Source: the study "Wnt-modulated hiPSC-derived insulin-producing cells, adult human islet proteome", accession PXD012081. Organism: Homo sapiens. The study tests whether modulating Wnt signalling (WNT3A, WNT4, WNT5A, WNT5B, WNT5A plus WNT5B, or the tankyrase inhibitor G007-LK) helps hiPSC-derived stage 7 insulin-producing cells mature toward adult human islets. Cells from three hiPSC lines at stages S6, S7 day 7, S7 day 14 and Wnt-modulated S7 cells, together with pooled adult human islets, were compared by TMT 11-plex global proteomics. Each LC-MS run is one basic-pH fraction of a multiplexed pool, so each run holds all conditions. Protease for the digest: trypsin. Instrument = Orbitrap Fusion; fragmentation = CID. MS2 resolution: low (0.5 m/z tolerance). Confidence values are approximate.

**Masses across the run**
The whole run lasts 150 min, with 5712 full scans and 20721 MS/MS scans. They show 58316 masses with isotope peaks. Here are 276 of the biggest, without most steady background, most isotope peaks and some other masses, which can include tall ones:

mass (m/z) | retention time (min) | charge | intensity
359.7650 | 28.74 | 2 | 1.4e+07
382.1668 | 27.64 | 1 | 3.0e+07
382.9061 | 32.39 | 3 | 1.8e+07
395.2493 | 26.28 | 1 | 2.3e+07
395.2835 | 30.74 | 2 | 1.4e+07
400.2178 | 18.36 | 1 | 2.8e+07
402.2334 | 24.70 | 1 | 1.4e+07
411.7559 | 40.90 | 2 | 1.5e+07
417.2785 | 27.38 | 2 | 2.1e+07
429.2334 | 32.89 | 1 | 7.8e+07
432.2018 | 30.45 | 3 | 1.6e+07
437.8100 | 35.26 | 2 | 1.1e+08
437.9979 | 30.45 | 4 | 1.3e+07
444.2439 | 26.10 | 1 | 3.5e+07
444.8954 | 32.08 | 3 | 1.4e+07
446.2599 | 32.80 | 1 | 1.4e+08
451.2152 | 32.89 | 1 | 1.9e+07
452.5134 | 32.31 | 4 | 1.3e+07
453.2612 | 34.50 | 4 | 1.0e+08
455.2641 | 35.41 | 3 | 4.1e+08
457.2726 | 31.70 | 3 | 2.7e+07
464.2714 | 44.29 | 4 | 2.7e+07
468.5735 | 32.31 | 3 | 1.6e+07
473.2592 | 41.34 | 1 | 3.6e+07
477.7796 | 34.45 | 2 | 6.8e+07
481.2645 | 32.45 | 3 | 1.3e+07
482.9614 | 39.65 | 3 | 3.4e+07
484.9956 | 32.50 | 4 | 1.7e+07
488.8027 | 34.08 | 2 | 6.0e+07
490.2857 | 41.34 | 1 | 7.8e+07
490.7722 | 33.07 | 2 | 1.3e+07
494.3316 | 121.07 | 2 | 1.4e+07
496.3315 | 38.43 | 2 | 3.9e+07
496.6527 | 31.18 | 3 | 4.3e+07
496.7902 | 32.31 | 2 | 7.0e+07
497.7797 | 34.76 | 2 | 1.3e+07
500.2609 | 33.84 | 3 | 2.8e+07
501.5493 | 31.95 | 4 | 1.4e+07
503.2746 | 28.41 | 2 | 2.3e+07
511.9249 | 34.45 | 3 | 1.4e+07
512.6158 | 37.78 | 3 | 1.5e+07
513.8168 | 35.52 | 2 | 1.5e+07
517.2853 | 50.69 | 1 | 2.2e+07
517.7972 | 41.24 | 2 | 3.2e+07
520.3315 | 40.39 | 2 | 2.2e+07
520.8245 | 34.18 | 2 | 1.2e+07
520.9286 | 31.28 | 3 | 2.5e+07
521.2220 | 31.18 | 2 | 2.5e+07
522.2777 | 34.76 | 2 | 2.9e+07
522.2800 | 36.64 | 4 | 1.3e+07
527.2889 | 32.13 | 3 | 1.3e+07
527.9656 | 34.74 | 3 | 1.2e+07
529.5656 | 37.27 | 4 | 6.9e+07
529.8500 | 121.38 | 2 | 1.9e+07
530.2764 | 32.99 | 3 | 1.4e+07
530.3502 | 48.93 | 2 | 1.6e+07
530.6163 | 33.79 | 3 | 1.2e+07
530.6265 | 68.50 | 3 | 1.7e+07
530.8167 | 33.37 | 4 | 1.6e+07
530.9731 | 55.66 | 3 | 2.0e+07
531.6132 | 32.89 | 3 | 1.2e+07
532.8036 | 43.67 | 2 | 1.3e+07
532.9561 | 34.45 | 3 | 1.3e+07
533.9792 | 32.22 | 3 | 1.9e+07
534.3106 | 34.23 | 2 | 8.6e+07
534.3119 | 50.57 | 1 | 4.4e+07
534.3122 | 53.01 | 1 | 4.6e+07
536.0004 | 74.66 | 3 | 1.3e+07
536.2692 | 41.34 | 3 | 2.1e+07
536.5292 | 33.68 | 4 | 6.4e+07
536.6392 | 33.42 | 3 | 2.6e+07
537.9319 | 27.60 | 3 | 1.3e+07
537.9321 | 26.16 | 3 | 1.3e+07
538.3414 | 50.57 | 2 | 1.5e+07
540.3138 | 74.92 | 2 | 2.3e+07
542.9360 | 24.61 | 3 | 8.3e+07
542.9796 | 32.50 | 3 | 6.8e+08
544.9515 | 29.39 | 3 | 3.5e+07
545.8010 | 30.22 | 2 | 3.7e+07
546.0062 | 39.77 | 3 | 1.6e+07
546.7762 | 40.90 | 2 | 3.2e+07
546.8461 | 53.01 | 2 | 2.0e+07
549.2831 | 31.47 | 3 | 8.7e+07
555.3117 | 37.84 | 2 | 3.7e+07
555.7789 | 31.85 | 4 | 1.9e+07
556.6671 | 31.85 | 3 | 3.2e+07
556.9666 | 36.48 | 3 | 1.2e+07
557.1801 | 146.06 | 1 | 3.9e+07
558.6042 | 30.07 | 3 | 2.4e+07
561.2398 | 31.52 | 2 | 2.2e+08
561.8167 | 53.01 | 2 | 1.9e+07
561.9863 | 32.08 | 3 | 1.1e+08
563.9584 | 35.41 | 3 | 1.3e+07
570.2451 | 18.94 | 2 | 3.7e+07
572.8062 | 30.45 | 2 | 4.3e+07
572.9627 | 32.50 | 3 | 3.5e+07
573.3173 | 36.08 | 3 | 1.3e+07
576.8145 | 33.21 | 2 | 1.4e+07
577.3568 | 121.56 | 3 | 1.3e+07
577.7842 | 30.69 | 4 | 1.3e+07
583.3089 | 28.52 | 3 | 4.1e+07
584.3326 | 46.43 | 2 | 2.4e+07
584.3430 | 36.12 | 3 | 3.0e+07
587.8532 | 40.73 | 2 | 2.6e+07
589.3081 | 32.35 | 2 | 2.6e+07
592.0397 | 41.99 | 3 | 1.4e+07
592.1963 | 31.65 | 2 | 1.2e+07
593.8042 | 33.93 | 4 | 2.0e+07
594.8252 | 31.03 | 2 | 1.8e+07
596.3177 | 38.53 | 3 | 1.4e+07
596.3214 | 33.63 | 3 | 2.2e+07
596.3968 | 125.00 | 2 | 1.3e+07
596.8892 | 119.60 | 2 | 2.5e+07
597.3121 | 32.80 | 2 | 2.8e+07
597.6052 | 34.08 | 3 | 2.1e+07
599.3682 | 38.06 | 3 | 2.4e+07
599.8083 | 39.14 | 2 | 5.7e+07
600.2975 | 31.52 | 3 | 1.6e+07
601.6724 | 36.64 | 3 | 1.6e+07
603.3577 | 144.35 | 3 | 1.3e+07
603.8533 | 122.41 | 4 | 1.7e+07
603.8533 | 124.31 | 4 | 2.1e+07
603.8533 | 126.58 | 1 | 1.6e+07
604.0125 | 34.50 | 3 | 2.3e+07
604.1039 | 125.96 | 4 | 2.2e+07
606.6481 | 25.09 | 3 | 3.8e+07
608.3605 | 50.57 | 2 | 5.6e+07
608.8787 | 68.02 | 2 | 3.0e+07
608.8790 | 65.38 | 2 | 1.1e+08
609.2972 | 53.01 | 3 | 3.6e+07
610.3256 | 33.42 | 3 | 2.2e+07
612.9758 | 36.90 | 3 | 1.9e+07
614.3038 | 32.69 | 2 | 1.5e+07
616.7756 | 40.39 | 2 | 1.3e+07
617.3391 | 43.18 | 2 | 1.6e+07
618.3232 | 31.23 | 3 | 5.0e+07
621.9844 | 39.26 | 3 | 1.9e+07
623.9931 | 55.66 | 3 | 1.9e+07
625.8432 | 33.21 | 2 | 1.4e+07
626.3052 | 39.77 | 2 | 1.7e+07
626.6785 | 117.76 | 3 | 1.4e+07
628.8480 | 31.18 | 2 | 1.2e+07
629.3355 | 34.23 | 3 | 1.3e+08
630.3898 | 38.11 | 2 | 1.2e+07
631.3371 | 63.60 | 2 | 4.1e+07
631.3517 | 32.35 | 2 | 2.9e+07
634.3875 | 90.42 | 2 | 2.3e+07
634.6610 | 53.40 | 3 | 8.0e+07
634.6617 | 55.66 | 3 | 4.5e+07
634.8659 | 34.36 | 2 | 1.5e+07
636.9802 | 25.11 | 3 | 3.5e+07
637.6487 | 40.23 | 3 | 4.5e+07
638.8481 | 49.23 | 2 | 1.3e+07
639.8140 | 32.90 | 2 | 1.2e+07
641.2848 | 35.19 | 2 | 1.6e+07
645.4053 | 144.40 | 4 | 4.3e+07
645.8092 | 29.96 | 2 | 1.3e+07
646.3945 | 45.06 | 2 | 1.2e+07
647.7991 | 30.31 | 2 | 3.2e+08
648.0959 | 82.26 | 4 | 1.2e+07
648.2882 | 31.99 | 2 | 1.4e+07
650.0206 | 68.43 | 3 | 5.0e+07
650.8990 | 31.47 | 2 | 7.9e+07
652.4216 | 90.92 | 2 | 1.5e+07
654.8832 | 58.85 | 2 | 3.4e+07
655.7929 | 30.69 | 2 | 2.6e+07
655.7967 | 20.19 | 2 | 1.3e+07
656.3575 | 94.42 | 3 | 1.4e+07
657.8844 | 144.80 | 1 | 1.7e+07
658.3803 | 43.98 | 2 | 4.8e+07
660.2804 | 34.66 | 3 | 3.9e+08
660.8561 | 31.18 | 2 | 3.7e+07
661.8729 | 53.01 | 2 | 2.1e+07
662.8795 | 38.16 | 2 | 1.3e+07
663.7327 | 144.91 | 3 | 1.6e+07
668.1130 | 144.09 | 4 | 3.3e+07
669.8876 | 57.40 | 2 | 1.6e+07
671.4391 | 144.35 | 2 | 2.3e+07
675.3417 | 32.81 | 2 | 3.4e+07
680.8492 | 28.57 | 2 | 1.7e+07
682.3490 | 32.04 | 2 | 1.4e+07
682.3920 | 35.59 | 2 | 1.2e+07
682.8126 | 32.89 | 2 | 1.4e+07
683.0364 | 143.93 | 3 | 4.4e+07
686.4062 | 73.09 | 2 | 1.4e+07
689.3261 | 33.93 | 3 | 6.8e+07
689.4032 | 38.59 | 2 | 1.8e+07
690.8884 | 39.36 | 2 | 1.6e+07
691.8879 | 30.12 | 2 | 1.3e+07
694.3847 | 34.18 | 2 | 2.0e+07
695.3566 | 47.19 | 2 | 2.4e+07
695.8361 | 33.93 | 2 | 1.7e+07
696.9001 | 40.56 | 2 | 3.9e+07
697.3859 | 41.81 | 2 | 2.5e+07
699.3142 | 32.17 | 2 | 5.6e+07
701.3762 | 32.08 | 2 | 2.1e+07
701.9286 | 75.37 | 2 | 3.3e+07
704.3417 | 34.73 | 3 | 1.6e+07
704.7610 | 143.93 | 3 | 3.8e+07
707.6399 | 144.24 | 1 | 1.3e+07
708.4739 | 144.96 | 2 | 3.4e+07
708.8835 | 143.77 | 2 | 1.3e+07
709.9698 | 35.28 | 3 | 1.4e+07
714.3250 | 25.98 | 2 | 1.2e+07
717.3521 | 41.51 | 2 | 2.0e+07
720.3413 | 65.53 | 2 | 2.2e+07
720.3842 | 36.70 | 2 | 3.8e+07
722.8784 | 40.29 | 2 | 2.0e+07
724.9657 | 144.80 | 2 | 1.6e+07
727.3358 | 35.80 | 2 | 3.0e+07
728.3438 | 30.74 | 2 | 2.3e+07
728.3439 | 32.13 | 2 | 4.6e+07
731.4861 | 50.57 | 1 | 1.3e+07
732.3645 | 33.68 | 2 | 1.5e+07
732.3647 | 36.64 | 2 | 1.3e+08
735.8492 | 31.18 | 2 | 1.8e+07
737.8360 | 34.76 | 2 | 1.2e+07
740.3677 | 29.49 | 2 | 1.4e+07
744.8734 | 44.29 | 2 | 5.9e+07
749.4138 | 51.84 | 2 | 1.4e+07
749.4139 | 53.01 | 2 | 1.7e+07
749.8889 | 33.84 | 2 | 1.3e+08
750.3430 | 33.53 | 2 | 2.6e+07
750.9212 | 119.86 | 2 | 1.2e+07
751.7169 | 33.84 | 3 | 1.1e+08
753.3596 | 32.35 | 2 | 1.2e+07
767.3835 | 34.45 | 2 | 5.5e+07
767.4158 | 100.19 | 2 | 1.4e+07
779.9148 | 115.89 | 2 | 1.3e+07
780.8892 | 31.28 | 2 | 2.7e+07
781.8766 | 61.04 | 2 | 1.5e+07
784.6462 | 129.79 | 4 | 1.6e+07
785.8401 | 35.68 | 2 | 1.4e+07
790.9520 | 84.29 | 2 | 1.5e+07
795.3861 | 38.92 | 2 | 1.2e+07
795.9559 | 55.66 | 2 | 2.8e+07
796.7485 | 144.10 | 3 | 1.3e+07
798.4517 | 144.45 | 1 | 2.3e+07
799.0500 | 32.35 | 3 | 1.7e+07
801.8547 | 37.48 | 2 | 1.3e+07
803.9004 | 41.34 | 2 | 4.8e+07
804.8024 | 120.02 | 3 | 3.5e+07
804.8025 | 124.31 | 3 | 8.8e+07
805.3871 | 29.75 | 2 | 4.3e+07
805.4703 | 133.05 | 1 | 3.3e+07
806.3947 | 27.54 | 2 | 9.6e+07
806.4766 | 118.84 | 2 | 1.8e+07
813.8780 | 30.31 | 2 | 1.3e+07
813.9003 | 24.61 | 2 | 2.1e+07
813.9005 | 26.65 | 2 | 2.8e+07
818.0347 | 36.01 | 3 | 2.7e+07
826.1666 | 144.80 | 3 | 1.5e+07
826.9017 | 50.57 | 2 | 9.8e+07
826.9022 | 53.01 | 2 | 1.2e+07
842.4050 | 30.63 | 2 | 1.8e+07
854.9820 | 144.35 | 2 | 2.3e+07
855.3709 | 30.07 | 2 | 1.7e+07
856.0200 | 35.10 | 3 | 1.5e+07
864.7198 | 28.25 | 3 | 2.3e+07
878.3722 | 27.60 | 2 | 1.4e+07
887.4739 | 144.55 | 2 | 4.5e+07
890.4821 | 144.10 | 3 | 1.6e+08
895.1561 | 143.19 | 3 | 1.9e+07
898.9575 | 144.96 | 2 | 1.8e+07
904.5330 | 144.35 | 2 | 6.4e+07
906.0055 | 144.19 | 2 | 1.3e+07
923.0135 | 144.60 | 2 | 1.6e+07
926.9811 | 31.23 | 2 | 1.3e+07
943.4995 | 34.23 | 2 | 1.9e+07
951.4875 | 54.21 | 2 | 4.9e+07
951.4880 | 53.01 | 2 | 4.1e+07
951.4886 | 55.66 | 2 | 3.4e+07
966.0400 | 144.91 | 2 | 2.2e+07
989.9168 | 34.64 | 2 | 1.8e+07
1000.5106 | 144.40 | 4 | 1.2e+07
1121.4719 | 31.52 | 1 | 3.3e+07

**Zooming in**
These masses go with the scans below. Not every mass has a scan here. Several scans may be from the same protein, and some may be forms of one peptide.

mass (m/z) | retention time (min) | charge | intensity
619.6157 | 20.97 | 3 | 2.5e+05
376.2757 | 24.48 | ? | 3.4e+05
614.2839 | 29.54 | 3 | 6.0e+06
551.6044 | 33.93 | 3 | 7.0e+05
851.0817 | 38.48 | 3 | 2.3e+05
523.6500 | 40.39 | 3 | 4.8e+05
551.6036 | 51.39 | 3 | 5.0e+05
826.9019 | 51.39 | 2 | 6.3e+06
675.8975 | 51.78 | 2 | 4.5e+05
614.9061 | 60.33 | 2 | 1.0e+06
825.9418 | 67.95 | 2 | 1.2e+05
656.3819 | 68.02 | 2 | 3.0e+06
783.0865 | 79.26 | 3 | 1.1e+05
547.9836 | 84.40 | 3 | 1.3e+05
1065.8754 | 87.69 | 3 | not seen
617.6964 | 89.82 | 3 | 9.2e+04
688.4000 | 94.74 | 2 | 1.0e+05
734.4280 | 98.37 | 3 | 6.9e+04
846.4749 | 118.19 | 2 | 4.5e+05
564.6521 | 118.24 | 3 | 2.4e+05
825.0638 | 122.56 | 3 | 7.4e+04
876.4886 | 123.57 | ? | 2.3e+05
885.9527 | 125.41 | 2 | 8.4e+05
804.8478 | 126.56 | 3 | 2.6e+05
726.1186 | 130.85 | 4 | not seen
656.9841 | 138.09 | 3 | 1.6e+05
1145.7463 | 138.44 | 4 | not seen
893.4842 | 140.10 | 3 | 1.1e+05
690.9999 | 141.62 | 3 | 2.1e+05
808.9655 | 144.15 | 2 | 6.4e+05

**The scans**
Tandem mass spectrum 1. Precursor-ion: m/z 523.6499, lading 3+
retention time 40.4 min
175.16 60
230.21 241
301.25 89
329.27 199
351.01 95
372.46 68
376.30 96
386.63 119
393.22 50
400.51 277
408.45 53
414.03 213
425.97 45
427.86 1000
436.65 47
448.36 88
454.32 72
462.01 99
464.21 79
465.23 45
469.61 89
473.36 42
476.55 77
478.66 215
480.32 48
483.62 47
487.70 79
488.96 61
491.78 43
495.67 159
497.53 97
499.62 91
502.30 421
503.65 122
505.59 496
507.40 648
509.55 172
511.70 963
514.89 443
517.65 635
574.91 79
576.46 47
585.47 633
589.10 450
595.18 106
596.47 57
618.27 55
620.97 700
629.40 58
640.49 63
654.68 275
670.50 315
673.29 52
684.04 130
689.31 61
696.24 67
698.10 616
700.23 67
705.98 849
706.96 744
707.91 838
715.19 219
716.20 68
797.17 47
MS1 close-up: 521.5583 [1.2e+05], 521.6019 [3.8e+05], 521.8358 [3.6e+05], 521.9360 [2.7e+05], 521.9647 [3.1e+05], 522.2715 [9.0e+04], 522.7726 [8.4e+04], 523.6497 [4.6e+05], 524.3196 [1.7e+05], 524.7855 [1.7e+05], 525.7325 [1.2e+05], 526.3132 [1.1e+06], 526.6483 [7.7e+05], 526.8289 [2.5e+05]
Explained peaks: y1 at 175.16 | y3 at 393.22 | y5 at 618.27 | y6 at 715.19 | y8++ at 585.47 | y9++ at 620.97 | b1 at 329.27 | b3 at 497.53 | b4++ at 427.86 | b5++ at 476.55 | b7++ at 589.10 | b8++ at 654.68 | b9++ at 698.10 | p-H2O+++ at 517.65 | y6 iso1 at 716.20
First choice: (tmt)-VAPK(tmt)PPQMSR
How sure: confident

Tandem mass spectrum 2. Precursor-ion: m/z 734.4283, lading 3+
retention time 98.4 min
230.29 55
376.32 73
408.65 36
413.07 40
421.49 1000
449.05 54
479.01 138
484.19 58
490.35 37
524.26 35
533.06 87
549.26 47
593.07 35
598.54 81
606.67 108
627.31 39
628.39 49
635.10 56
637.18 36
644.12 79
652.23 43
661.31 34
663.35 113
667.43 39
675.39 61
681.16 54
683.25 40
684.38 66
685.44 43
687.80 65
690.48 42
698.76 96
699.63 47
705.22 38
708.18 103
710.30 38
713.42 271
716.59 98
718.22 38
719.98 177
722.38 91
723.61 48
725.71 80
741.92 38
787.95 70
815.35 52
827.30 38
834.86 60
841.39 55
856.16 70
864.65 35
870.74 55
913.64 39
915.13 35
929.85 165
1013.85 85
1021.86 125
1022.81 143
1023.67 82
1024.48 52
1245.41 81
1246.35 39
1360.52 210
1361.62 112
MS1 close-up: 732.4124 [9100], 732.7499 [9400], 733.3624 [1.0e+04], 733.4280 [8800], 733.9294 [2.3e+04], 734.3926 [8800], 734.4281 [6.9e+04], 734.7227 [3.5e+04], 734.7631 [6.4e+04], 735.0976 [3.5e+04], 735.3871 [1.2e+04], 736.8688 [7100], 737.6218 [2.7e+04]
Explained peaks: y1 at 376.32 | y5 at 841.39 | y5++ at 421.49 | y6++ at 479.01 | y9++ at 637.18 | y10++ at 687.80 | y12++ at 787.95 | y14++ at 929.85 | b2 at 490.35 | b5 at 827.30 | b9 at 1245.41 | b10 at 1360.52 | b14++ at 913.64 | b4-H2O at 710.30 | b9 iso1 at 1246.35 | b10 iso1 at 1361.62
First choice: (tmt)-IFHTVTTTDDPVIRK(tmt)
How sure: confident

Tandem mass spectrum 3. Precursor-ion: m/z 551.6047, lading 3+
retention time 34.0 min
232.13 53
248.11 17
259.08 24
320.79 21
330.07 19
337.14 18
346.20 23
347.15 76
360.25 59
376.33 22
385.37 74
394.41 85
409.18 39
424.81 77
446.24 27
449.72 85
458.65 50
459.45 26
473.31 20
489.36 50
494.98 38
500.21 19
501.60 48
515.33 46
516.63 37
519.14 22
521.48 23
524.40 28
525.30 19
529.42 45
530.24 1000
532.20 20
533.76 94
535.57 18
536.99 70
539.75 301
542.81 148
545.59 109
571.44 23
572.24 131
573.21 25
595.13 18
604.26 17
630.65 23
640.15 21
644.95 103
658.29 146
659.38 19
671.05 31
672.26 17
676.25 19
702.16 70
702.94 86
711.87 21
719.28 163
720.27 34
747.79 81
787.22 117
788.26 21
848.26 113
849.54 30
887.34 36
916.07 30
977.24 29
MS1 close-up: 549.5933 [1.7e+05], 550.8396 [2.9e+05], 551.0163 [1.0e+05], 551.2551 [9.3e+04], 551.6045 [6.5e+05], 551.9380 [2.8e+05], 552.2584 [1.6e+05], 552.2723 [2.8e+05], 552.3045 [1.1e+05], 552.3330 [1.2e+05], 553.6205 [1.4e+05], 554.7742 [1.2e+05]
Explained peaks: y2 at 232.13 | y3 at 347.15 | y4 at 446.24 | y6 at 676.25 | b3 at 515.33 | b4 at 572.24 | b5 at 719.28 | b6 at 848.26 | b6++ at 424.81 | b7++ at 489.36 | y5-NH3 at 530.24 | y6-H2O at 658.29 | y7-H2O at 787.22 | b10-H2O++ at 644.95 | p-H2O+++ at 545.59 | b4 iso1 at 573.21 | y6-H2O iso1 at 659.38 | b5 iso1 at 720.27 | y7-H2O iso1 at 788.26
First choice: (tmt)-VGEGFEEETVDGR
How sure: confident

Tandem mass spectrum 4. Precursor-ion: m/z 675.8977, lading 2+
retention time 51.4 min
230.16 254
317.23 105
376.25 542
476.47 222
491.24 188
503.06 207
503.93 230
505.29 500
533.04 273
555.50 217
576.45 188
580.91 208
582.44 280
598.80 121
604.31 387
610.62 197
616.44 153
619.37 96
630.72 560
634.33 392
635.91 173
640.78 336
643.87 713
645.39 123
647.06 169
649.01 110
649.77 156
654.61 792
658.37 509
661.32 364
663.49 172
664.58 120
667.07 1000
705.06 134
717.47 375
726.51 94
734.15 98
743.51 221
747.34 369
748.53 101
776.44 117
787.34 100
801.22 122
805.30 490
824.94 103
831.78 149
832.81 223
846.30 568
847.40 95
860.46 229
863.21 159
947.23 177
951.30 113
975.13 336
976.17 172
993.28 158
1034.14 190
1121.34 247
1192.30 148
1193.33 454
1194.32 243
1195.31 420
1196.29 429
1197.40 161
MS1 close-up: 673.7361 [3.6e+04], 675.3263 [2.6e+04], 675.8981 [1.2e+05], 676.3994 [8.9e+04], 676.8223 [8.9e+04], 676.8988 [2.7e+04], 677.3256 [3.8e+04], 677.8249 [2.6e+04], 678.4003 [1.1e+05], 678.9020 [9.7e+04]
Explained peaks: y2 at 505.29 | y3 at 634.33 | y4 at 747.34 | y5 at 860.46 | b1 at 317.23 | b3 at 491.24 | b4 at 604.31 | b5 at 717.47 | b6 at 846.30 | y1 or a2 at 376.25 | p-H2O++ at 667.07 | y4 iso1 at 748.53 | b6 iso1 at 847.40
First choice: (tmt)-SSSLLEEK(tmt)
How sure: confident

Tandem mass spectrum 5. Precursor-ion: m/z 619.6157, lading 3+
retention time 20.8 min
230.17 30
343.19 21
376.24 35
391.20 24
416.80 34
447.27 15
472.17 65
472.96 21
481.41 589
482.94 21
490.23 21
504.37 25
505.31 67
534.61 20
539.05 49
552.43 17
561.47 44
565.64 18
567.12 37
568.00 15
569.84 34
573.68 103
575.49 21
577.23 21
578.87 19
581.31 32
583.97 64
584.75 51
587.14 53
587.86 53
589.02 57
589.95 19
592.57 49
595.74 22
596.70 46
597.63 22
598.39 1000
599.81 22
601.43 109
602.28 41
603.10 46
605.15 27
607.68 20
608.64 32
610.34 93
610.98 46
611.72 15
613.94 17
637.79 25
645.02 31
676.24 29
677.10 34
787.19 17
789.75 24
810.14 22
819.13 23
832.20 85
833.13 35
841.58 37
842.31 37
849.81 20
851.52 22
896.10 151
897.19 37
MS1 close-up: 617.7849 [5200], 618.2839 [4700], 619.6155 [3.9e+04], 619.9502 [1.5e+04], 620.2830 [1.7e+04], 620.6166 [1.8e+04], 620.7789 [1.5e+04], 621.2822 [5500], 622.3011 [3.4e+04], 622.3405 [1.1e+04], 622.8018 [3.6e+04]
Explained peaks: y5 at 577.23 | y6 at 676.24 | y7 at 832.20 | y8++ at 481.41 | y10++ at 603.10 | b5 at 896.10 | y7 iso1 at 833.13 | b5 iso1 at 897.19
First choice: (tmt)-C(cam)DM(ox)EDERVVSSER
How sure: confident

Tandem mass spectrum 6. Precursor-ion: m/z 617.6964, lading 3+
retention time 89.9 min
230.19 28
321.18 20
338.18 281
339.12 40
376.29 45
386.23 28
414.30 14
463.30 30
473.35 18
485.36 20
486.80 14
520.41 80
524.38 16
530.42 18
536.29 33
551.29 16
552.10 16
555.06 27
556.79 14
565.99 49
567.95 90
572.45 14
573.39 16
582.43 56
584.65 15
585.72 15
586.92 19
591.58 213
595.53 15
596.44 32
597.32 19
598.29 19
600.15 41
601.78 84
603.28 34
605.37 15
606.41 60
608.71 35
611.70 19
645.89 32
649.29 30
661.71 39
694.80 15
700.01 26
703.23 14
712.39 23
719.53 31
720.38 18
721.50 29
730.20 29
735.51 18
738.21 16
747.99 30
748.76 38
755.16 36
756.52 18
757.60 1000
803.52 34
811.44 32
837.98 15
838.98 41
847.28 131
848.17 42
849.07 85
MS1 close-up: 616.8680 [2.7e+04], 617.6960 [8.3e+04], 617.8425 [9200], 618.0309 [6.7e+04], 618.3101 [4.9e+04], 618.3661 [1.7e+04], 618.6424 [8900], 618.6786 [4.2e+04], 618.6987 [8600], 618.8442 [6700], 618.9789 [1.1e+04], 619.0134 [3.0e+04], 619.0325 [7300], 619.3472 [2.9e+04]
Explained peaks: y2 at 338.18 | y10++ at 719.53 | y11++ at 755.16 | b3 at 485.36 | b5 at 712.39 | b6 at 811.44 | b9++ at 700.01 | b10++ at 757.60 | b11++ at 838.98 | a2 at 386.23
First choice: (tmt)-LAALNVTEK(tmt)DYR
How sure: confident

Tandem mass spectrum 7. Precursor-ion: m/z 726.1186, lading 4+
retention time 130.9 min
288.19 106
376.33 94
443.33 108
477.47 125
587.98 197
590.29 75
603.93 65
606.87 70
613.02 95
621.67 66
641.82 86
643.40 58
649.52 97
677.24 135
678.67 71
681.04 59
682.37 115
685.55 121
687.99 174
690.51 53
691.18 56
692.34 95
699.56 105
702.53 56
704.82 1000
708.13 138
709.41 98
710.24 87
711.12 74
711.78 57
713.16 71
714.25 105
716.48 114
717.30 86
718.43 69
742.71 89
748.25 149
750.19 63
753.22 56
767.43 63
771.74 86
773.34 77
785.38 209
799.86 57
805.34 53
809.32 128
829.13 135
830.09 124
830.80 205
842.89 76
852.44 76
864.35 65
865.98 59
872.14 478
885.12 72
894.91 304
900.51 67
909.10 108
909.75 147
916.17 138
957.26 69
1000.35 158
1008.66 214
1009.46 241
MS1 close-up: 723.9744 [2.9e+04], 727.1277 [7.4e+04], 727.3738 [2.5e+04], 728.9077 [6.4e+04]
Explained peaks: y2 at 288.19 | y5 at 677.24 | y6 at 748.25 | y7++ at 443.33 | y8 at 1000.35 | y10++ at 621.67 | y15++ at 864.35 | b6++ at 587.98 | b8++ at 687.99 | b9++ at 716.48 | b11++ at 830.80 | b12++ at 894.91 | b14++ at 1009.46 | b19+++ at 872.14 | y14++ or b18+++ at 829.13
First choice: (tmt)-EEITK(tmt)DAEGLDEIDHAEMELR
How sure: confident

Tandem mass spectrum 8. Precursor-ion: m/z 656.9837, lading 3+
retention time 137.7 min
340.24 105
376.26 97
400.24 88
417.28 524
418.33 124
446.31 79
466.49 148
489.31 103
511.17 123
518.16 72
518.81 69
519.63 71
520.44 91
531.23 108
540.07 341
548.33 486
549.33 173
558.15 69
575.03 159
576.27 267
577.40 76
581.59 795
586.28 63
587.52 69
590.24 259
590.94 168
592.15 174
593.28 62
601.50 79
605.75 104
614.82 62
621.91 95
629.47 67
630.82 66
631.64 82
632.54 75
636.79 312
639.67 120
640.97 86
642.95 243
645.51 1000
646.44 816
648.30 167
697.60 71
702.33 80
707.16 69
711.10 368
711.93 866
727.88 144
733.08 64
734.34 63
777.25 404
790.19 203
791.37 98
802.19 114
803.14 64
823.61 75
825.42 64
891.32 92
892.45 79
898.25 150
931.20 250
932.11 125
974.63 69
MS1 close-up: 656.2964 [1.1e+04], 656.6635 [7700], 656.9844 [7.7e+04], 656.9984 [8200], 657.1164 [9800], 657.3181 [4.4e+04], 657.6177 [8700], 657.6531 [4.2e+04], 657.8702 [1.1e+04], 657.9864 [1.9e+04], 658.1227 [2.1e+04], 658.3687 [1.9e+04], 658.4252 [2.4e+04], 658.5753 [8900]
Explained peaks: y3 at 417.28 | y7 at 891.32 | y7++ at 446.31 | y8++ at 519.63 | y11++ at 697.60 | b2 at 489.31 | b3 at 576.27 | b5 at 802.19 | b7++ at 540.07 | b8++ at 590.24 | b10++ at 711.10 | b11++ at 777.25 | b13++ at 898.25 | y3-NH3 at 400.24 | b8-H2O++ at 581.59 | b10-H2O++ at 702.33 | y4 or a3 at 548.33 | y6 or y13++ at 790.19 | y3 iso1 at 418.33 | b3 iso1 at 577.40 | b5 iso1 at 803.14
First choice: (tmt)-C(cam)VSPEEFTEIMNQR
How sure: confident

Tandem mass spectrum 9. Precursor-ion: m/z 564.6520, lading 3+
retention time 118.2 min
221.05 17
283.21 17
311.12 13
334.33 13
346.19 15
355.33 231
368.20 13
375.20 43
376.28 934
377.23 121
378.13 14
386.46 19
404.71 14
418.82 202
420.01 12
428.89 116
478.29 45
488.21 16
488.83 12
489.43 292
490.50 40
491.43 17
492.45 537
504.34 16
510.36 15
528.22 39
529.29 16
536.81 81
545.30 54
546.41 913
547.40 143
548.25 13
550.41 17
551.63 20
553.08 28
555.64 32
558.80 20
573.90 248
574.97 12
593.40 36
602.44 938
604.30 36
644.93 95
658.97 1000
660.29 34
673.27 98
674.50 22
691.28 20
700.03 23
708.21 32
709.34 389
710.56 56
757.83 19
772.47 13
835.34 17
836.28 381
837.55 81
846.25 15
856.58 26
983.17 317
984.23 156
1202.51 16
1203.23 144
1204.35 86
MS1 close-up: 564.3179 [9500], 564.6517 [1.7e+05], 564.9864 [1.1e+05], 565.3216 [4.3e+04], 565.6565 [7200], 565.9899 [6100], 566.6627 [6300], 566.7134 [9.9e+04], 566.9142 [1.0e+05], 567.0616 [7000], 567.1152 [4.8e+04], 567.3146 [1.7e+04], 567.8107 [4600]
Explained peaks: y1 at 376.28 | y2 at 489.43 | y3 at 546.41 | y4 at 709.34 | y4++ at 355.33 | y5 at 856.58 | y5++ at 428.89 | b3 at 545.30 | b4 at 673.27 | b5 at 836.28 | b5++ at 418.82 | b6 at 983.17 | b6++ at 492.45 | b7++ at 573.90 | b8++ at 602.44 | b9++ at 658.97 | b8-H2O++ at 593.40 | p-H2O+++ at 558.80 | y1 iso1 at 377.23 | y2 iso1 at 490.50 | y3 iso1 at 547.40 | b6 iso1 at 984.23
First choice: (tmt)-TVDQYFYGIK(tmt)
How sure: confident

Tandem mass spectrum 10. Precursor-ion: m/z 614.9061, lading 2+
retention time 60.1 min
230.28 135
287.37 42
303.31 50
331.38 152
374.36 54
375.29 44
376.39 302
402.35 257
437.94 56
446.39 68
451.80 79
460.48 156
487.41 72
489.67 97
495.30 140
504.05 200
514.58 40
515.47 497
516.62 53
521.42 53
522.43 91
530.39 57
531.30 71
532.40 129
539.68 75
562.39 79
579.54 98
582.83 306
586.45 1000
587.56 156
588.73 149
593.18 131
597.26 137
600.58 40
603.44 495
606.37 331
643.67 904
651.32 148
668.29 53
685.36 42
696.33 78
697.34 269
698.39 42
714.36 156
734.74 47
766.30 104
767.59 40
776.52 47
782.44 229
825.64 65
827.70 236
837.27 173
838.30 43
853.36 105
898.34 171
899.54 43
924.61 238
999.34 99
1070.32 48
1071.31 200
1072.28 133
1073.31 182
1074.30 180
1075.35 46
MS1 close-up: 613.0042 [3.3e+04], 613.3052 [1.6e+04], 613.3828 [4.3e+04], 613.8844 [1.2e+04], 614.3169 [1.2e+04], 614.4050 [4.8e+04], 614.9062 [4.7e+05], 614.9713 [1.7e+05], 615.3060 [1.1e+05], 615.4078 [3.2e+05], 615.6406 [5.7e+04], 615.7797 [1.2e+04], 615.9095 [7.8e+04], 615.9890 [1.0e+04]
Explained peaks: y1 at 376.39 | y2 at 489.67 | y3 at 586.45 | y4 at 714.36 | y5 at 827.70 | b1 at 331.38 | b2 at 402.35 | b3 at 515.47 | b4 at 643.67 | a1 at 303.31 | a2 at 374.36 | a3 at 487.41 | a6 at 825.64 | p-H2O++ at 606.37 | b3 iso1 at 516.62 | y3 iso1 at 587.56
First choice: (tmt)-TALQPLK(tmt)
How sure: confident

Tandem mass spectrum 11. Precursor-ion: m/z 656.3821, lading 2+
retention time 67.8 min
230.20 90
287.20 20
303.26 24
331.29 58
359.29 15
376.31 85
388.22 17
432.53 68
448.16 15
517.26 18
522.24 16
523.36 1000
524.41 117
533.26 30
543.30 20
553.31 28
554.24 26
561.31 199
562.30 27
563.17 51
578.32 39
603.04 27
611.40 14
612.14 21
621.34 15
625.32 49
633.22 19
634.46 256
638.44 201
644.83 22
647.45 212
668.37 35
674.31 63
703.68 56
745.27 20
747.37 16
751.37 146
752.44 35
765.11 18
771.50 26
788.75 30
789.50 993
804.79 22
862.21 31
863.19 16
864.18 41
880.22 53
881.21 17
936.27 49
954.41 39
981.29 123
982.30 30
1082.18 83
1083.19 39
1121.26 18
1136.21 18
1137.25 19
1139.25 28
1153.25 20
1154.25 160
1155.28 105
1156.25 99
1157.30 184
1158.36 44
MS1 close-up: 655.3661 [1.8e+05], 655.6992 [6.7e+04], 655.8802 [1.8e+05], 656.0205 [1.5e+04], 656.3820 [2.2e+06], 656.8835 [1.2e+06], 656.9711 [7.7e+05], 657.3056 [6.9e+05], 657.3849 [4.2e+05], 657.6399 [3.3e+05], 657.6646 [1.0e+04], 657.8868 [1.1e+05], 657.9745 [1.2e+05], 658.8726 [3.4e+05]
Explained peaks: y1 at 376.31 | y2 at 523.36 | y3 at 638.44 | y4 at 751.37 | y6 at 981.29 | b1 at 331.29 | b3 at 561.31 | b4 at 674.31 | b5 at 789.50 | b5-H2O at 771.50 | a1 at 303.26 | a3 at 533.26 | p-H2O++ at 647.45 | y2 iso1 at 524.41 | b3 iso1 at 562.30 | y4 iso1 at 752.44 | y6 iso1 at 982.30
First choice: (tmt)-TTEIN(deam)FK(tmt)
How sure: confident

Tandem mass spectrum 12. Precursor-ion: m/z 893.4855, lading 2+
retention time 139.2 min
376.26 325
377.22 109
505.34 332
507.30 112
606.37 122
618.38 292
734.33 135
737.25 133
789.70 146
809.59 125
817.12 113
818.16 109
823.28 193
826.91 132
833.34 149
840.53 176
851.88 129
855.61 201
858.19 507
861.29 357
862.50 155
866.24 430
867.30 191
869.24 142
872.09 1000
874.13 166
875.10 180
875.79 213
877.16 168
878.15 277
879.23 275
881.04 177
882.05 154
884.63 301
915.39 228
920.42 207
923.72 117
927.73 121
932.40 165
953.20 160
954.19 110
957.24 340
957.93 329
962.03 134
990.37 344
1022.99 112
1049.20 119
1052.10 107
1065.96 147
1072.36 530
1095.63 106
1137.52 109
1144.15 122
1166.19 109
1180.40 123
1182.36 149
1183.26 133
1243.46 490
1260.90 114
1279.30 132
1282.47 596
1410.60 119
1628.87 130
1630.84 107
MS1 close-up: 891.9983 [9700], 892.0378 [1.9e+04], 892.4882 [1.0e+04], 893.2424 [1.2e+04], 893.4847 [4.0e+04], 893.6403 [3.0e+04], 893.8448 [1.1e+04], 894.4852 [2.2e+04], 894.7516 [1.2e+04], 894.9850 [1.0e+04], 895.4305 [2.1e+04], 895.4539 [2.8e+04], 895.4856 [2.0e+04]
Explained peaks: y1 at 376.26 | y2 at 507.30 | y4 at 734.33 | y5 at 833.34 | y6 at 920.42 | y8 at 1180.40 | b2 at 505.34 | b3 at 606.37 | b4 at 737.25 | b5 at 866.24 | b10 at 1410.60 | p-H2O++ at 884.63 | b5 iso1 at 867.30
First choice: (tmt)-FQTMESVNLMK(tmt)
How sure: confident

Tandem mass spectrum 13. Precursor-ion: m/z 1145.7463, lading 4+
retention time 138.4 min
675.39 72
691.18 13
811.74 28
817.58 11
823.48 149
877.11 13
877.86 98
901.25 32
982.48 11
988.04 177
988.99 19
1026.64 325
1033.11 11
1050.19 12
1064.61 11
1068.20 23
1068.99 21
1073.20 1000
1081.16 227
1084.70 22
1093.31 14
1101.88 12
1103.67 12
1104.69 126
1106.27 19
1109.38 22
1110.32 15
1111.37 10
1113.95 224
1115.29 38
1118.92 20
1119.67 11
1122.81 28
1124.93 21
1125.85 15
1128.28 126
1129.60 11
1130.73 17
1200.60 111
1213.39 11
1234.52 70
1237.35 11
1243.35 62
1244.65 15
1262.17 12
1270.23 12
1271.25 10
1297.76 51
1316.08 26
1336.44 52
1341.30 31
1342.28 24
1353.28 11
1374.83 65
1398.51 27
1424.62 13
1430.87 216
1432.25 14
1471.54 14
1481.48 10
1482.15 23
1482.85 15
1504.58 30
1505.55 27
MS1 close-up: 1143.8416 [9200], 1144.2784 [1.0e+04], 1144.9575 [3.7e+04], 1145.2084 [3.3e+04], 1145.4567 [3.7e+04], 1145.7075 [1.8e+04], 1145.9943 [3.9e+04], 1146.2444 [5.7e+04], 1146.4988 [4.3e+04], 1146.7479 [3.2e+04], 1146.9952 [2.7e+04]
Explained peaks: y16++ at 1084.70 | y19+++ at 823.48 | y20+++ at 877.86 | y21+++ at 901.25 | y23+++ at 988.04 | y27+++ at 1128.28 | b13 at 1504.58 | b13 iso1 at 1505.55
First choice: (ac)-SYPADDYESEAAYDPYAYPSDYDMHTGDPK(tmt)QDLAYER
How sure: possible

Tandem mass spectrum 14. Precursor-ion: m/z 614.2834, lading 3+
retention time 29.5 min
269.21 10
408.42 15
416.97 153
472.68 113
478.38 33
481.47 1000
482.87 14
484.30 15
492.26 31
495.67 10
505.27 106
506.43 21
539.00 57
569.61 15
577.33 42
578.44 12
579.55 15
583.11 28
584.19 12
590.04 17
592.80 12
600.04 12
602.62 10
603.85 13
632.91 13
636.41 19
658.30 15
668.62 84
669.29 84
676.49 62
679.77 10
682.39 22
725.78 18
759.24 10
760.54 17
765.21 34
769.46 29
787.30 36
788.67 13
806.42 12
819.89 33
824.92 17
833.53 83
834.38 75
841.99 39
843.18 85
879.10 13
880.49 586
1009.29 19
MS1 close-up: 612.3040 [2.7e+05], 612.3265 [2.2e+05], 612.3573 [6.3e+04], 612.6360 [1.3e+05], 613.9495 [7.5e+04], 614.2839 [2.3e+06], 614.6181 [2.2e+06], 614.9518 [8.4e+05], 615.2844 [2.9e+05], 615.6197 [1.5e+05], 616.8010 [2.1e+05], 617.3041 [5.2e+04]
Against scan 5, this peptide measures about 16.00 Da lighter. Shared peaks include that scan's y5, y6 and y8++. Shifted by that mass: that scan's b5 to 880.49.
Explained peaks: y4 at 478.38 | y5 at 577.33 | y6 at 676.49 | y7++ at 416.97 | y8++ at 481.47 | y9++ at 539.00 | y11++ at 669.29 | b4 at 765.21 | b5 at 880.49 | b9++ at 682.39 | b11++ at 769.46 | y8-H2O++ or y8-NH3++ at 472.68 | b2 or b6++ at 505.27 | y5 iso1 at 578.44
First choice: (tmt)-C(cam)DMEDERVVSSER
How sure: confident

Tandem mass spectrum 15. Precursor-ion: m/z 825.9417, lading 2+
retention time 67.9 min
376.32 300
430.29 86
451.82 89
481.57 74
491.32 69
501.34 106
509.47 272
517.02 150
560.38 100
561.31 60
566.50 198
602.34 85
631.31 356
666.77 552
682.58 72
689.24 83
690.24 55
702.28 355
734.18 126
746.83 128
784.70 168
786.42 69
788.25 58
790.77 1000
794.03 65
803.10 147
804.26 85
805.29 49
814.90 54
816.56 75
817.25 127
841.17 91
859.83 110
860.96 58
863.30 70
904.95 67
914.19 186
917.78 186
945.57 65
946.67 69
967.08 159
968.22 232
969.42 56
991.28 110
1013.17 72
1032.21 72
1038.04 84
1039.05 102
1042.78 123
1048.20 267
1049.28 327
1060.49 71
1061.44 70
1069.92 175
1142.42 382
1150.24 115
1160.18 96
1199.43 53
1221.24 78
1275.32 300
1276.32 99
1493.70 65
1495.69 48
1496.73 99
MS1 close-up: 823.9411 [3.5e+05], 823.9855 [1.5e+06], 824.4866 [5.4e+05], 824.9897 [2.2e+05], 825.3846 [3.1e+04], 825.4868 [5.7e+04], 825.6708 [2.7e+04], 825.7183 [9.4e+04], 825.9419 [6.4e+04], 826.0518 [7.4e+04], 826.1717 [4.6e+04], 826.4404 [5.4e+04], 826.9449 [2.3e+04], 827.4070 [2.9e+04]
Explained peaks: y1 at 376.32 | y2 at 491.32 | y4 at 734.18 | y5 at 863.30 | y6 at 1049.28 | y7 at 1150.24 | y8 at 1221.24 | b2 at 430.29 | b3 at 501.34 | b5 at 788.25 | b8 at 1160.18 | b9 at 1275.32 | y6-NH3 at 1032.21 | b7-H2O at 1013.17 | b8-H2O at 1142.42 | b4 or y8-H2O++ at 602.34 | b9 iso1 at 1276.32
First choice: (tmt)-SLATWENEN(deam)K(tmt)
How sure: probable

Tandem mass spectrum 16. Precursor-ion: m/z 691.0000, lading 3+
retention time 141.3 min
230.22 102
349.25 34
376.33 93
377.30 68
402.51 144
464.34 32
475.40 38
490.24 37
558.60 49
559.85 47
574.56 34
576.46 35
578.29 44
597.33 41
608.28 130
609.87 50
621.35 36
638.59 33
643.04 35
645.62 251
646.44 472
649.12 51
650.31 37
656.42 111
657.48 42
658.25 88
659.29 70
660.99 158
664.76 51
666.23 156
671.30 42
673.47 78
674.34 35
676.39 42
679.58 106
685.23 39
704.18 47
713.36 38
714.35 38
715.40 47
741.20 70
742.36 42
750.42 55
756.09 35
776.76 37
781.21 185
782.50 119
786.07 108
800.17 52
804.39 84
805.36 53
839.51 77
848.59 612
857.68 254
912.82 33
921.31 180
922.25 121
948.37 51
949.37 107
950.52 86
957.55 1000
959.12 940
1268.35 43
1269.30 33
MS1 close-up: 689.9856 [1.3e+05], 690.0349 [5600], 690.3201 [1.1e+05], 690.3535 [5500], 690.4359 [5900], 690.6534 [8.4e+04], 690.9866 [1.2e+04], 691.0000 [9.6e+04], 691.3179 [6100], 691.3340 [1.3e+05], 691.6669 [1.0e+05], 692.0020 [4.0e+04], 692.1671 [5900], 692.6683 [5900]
Explained peaks: -
First choice: none found

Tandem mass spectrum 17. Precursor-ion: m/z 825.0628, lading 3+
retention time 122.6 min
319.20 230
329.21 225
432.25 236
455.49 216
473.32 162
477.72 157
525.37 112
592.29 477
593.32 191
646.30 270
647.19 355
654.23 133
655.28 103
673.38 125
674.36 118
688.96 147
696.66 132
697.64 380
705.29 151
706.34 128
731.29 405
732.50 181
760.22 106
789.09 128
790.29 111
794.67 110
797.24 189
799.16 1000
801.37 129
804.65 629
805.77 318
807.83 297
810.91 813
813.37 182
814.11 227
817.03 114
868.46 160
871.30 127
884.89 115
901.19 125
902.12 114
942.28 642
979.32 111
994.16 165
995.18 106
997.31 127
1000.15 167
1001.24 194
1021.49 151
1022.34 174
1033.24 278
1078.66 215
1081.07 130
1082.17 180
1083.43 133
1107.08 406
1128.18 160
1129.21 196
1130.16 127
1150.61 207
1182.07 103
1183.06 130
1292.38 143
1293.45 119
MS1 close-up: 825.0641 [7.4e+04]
Explained peaks: y3 at 319.20 | y4 at 432.25 | y5 at 592.29 | y6 at 705.29 | y11++ at 673.38 | b1 at 329.21 | b3 at 525.37 | b4 at 654.23 | b9++ at 646.30 | b13++ at 884.89 | b15++ at 1021.49 | b11-H2O++ at 731.29 | y5 iso1 at 593.32
First choice: (tmt)-VPVESC(cam)VQYTSC(cam)ELC(cam)LGSR
How sure: probable

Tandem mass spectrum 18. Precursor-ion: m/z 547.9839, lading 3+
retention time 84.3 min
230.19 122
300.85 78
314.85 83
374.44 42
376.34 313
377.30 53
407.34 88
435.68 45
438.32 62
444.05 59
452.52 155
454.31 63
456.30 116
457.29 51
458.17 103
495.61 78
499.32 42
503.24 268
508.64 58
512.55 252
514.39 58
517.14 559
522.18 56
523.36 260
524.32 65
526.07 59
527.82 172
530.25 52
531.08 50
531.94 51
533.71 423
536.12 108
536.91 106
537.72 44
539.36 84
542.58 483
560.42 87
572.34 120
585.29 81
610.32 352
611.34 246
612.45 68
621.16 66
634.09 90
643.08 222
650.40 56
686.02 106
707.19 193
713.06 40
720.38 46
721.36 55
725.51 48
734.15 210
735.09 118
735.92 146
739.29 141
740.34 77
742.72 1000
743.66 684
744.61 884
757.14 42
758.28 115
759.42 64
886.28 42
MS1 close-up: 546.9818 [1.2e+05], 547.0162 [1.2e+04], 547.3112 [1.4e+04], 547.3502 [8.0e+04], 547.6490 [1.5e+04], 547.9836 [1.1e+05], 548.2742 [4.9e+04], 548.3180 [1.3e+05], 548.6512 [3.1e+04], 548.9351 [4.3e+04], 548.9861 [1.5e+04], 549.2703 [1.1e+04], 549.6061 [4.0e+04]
Explained peaks: y1 at 376.34 | y2 at 523.36 | y3 at 610.32 | y4 at 739.29 | y7++ at 572.34 | y8++ at 650.40 | b2 at 499.32 | b3++ at 314.85 | b5++ at 452.52 | b6++ at 517.14 | b7++ at 560.42 | b8++ at 634.09 | y1 iso1 at 377.30 | y2 iso1 at 524.32 | y4 iso1 at 740.34
First choice: (tmt)-LREFQESFK(tmt)
How sure: confident

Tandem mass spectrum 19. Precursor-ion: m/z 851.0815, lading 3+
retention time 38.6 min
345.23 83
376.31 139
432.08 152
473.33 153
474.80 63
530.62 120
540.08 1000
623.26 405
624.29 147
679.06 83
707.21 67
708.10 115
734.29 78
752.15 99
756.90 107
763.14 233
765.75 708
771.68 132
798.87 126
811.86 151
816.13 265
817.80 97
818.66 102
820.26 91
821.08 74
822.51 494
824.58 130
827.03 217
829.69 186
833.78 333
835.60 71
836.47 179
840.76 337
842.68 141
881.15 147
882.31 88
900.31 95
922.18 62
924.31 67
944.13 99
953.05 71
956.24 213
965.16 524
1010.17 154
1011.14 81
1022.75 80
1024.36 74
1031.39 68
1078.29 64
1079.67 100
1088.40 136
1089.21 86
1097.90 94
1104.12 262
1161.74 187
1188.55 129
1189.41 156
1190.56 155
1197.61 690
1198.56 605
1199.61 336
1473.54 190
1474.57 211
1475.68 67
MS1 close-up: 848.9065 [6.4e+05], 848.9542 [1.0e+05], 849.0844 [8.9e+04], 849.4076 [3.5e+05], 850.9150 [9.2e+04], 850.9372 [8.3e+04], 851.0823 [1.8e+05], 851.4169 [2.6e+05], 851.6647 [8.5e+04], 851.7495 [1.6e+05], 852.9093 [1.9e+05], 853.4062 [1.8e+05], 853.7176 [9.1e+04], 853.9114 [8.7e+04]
Explained peaks: y1 at 376.31 | y5++ at 540.08 | y7++ at 679.06 | y8++ at 707.21 | y11++ at 900.31 | y12++ at 965.16 | y13++ at 1022.75 | y14++ at 1104.12 | b1 at 345.23 | b3 at 623.26 | b4 at 752.15 | b5 at 881.15 | b10 at 1473.54 | b13++ at 1024.36 | b14++ at 1088.40 | y10-H2O++ at 827.03 | b4-H2O at 734.29 | b14-H2O++ at 1079.67 | y9++ or b11-H2O++ at 771.68 | b3 iso1 at 624.29 | b5 iso1 at 882.31 | b10 iso1 at 1474.57
First choice: (tmt)-DYDEEEQGYDSEK(tmt)EK(tmt)
How sure: confident

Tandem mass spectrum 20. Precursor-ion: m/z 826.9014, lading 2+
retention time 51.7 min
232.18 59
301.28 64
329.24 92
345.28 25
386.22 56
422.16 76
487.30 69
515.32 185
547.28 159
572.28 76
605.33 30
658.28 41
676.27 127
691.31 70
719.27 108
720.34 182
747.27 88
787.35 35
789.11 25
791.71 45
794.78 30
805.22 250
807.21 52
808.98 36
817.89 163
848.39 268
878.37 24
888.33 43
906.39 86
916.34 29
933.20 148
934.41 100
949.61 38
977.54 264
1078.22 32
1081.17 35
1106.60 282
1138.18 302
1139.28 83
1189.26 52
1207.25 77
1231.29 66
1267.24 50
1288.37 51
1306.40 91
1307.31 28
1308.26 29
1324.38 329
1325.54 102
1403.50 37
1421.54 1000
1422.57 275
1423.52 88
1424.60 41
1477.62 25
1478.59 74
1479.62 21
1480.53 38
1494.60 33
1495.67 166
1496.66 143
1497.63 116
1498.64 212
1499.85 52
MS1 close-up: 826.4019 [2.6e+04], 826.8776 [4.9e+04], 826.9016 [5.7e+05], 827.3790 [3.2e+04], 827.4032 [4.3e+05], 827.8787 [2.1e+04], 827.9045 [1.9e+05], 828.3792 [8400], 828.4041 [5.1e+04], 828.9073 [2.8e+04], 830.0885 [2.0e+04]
Same neutral mass as scan 3, in a different charge state, but 18 min later. Recurring here: scan 3's b3, b4, b5, b6, y2 and y6.
Explained peaks: y2 at 232.18 | y5 at 547.28 | y6 at 676.27 | y7 at 805.22 | y10 at 1138.18 | y12 at 1324.38 | b1 at 329.24 | b2 at 386.22 | b3 at 515.32 | b4 at 572.28 | b5 at 719.27 | b6 at 848.39 | b7 at 977.54 | b8 at 1106.60 | b11 at 1421.54 | b12 at 1478.59 | y6-H2O at 658.28 | y7-H2O at 787.35 | y8-H2O at 916.34 | b11-H2O at 1403.50 | a1 at 301.28 | a3 at 487.30 | a5 at 691.31 | b10 or y12-H2O at 1306.40 | p-H2O++ at 817.89 | y10 iso1 at 1139.28 | y12 iso1 at 1325.54 | b11 iso1 at 1422.57 | b12 iso1 at 1479.62
First choice: (tmt)-VGEGFEEETVDGR
How sure: confident

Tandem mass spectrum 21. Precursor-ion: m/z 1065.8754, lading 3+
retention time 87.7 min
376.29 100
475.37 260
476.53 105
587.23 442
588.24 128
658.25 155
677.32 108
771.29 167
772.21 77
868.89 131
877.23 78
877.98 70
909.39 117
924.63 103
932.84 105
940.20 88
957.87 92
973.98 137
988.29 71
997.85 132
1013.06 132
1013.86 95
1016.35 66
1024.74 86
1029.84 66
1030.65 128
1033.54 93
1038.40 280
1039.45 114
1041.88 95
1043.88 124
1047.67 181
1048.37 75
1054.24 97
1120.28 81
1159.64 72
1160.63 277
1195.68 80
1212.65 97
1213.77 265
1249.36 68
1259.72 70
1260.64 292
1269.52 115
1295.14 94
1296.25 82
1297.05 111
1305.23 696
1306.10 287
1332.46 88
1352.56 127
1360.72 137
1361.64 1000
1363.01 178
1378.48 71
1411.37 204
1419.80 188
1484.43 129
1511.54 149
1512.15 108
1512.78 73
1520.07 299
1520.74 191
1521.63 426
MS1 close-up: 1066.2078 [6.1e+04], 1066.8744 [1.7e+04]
Explained peaks: y1 at 376.29 | y2 at 475.37 | y4 at 677.32 | y6 at 877.23 | y8 at 1120.28 | y9 at 1249.36 | y10 at 1378.48 | y11++ at 868.89 | y12++ at 932.84 | y13++ at 997.85 | y18++ at 1269.52 | y19++ at 1305.23 | y20++ at 1363.01 | b3 at 587.23 | b4 at 658.25 | b5 at 771.29 | b12++ at 909.39 | b13++ at 973.98 | b14++ at 1038.40 | b17++ at 1195.68 | y2 iso1 at 476.53 | b3 iso1 at 588.24 | b5 iso1 at 772.21
First choice: (tmt)-ELDAISTNEEEK(tmt)EENEAESDVK(tmt)
How sure: confident

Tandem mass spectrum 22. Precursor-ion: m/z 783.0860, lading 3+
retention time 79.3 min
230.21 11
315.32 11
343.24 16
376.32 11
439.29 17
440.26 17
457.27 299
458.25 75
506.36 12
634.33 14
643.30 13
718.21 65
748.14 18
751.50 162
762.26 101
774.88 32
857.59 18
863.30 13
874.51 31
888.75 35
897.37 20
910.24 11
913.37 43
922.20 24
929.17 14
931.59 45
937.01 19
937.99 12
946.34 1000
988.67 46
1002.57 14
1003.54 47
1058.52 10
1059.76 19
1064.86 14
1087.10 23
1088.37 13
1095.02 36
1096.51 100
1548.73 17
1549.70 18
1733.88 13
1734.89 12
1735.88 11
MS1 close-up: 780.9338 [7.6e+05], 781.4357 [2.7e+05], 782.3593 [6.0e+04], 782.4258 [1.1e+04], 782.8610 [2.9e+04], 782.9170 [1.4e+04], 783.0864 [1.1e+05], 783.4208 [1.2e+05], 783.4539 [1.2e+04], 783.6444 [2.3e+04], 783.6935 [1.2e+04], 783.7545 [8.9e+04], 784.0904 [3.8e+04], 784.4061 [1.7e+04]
Explained peaks: y4 at 457.27 | b12++ at 888.75 | b13++ at 946.34 | b16++ at 1087.10 | y4 iso1 at 458.25
First choice: (tmt)-IYQGSSGSYFVK(tmt)DPQGR
How sure: confident

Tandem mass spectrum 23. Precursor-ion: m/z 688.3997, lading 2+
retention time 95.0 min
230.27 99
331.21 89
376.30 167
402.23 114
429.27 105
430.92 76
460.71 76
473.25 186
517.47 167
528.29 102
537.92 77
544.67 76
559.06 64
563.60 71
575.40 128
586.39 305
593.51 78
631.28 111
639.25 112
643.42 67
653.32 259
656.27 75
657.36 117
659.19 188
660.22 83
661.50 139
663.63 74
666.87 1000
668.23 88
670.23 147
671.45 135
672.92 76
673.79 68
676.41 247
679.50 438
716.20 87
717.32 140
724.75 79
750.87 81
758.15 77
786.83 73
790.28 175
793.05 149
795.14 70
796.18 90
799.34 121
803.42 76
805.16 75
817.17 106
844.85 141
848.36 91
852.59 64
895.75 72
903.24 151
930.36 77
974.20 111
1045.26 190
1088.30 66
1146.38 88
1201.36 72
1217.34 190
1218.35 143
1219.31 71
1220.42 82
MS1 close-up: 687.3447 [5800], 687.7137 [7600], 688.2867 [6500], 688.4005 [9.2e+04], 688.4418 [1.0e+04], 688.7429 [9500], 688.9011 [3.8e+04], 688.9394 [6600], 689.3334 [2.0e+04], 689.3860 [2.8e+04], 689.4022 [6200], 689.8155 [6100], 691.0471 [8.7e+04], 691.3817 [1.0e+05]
Explained peaks: y5 at 559.06 | y7 at 717.32 | y8 at 903.24 | y9 at 974.20 | y10 at 1045.26 | b1 at 331.21 | b2 at 402.23 | b3 at 473.25 | b4 at 659.19 | b5 at 716.20 | b6 at 817.17 | b7 at 930.36 | b9 at 1088.30 | b10 at 1201.36 | b6-H2O at 799.34 | a4 at 631.28 | p-H2O++ at 679.50
First choice: (tmt)-TAAWGTLGTLR
How sure: confident

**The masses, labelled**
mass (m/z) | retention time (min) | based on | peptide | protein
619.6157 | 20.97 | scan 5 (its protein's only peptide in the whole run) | (tmt)-C(cam)DM(ox)EDERVVSSER | RAB3A (rests on one peptide)
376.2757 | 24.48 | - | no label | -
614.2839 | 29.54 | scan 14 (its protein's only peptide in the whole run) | (tmt)-C(cam)DMEDERVVSSER | RAB3A (rests on one peptide)
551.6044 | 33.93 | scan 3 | (tmt)-VGEGFEEETVDGR | CRABP1
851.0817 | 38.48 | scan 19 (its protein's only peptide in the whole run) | (tmt)-DYDEEEQGYDSEK(tmt)EK(tmt) | SRSF11 (rests on one peptide)
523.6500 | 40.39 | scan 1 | (tmt)-VAPK(tmt)PPQMSR | STIM1
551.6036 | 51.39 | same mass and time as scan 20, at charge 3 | (tmt)-VGEGFEEETVDGR | CRABP1
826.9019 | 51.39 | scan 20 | (tmt)-VGEGFEEETVDGR | CRABP1
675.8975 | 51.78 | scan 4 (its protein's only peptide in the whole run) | (tmt)-SSSLLEEK(tmt) | CORO2A (rests on one peptide)
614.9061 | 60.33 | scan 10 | (tmt)-TALQPLK(tmt) | CD276
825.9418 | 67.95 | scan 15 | (tmt)-SLATWENEN(deam)K(tmt) | CRABP1
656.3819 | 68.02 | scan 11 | (tmt)-TTEIN(deam)FK(tmt) | CRABP1 (or a close relative)
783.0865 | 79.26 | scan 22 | (tmt)-IYQGSSGSYFVK(tmt)DPQGR | PI4K2A
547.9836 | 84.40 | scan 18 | (tmt)-LREFQESFK(tmt) | MACF1
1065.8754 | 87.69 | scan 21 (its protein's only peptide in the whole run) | (tmt)-ELDAISTNEEEK(tmt)EENEAESDVK(tmt) | PRIM1 (rests on one peptide)
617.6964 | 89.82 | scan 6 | (tmt)-LAALNVTEK(tmt)DYR | UTP20
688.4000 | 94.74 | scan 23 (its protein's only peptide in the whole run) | (tmt)-TAAWGTLGTLR | ANXA9 (rests on one peptide)
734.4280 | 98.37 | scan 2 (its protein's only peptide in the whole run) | (tmt)-IFHTVTTTDDPVIRK(tmt) | EIF3D (rests on one peptide)
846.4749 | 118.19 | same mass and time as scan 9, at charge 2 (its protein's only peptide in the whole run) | (tmt)-TVDQYFYGIK(tmt) | MAN2B1 (rests on one peptide)
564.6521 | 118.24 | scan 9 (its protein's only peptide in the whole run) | (tmt)-TVDQYFYGIK(tmt) | MAN2B1 (rests on one peptide)
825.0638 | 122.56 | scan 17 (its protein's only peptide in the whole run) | (tmt)-VPVESC(cam)VQYTSC(cam)ELC(cam)LGSR | PLXNA1 (rests on one peptide)
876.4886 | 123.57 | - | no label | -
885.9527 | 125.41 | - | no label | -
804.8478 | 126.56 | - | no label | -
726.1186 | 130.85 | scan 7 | (tmt)-EEITK(tmt)DAEGLDEIDHAEMELR | ATP2B4
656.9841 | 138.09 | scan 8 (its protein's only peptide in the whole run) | (tmt)-C(cam)VSPEEFTEIMNQR | HMGCS2 (rests on one peptide)
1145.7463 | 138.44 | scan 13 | (ac)-SYPADDYESEAAYDPYAYPSDYDMHTGDPK(tmt)QDLAYER (only a guess) | EIF3L, if the peptide is right
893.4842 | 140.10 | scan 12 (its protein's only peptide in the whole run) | (tmt)-FQTMESVNLMK(tmt) | PAFAH2 (rests on one peptide)
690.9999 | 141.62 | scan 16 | no label | -
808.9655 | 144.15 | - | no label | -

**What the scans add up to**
- Scans 3, 11, 15 and 20: 3 peptides of Cellular retinoic acid-binding protein 1 (CRABP1, P29762). These scans cover residues 61-80 and 84-93 of its 137 residues. 1 of the peptides could also come from a close relative.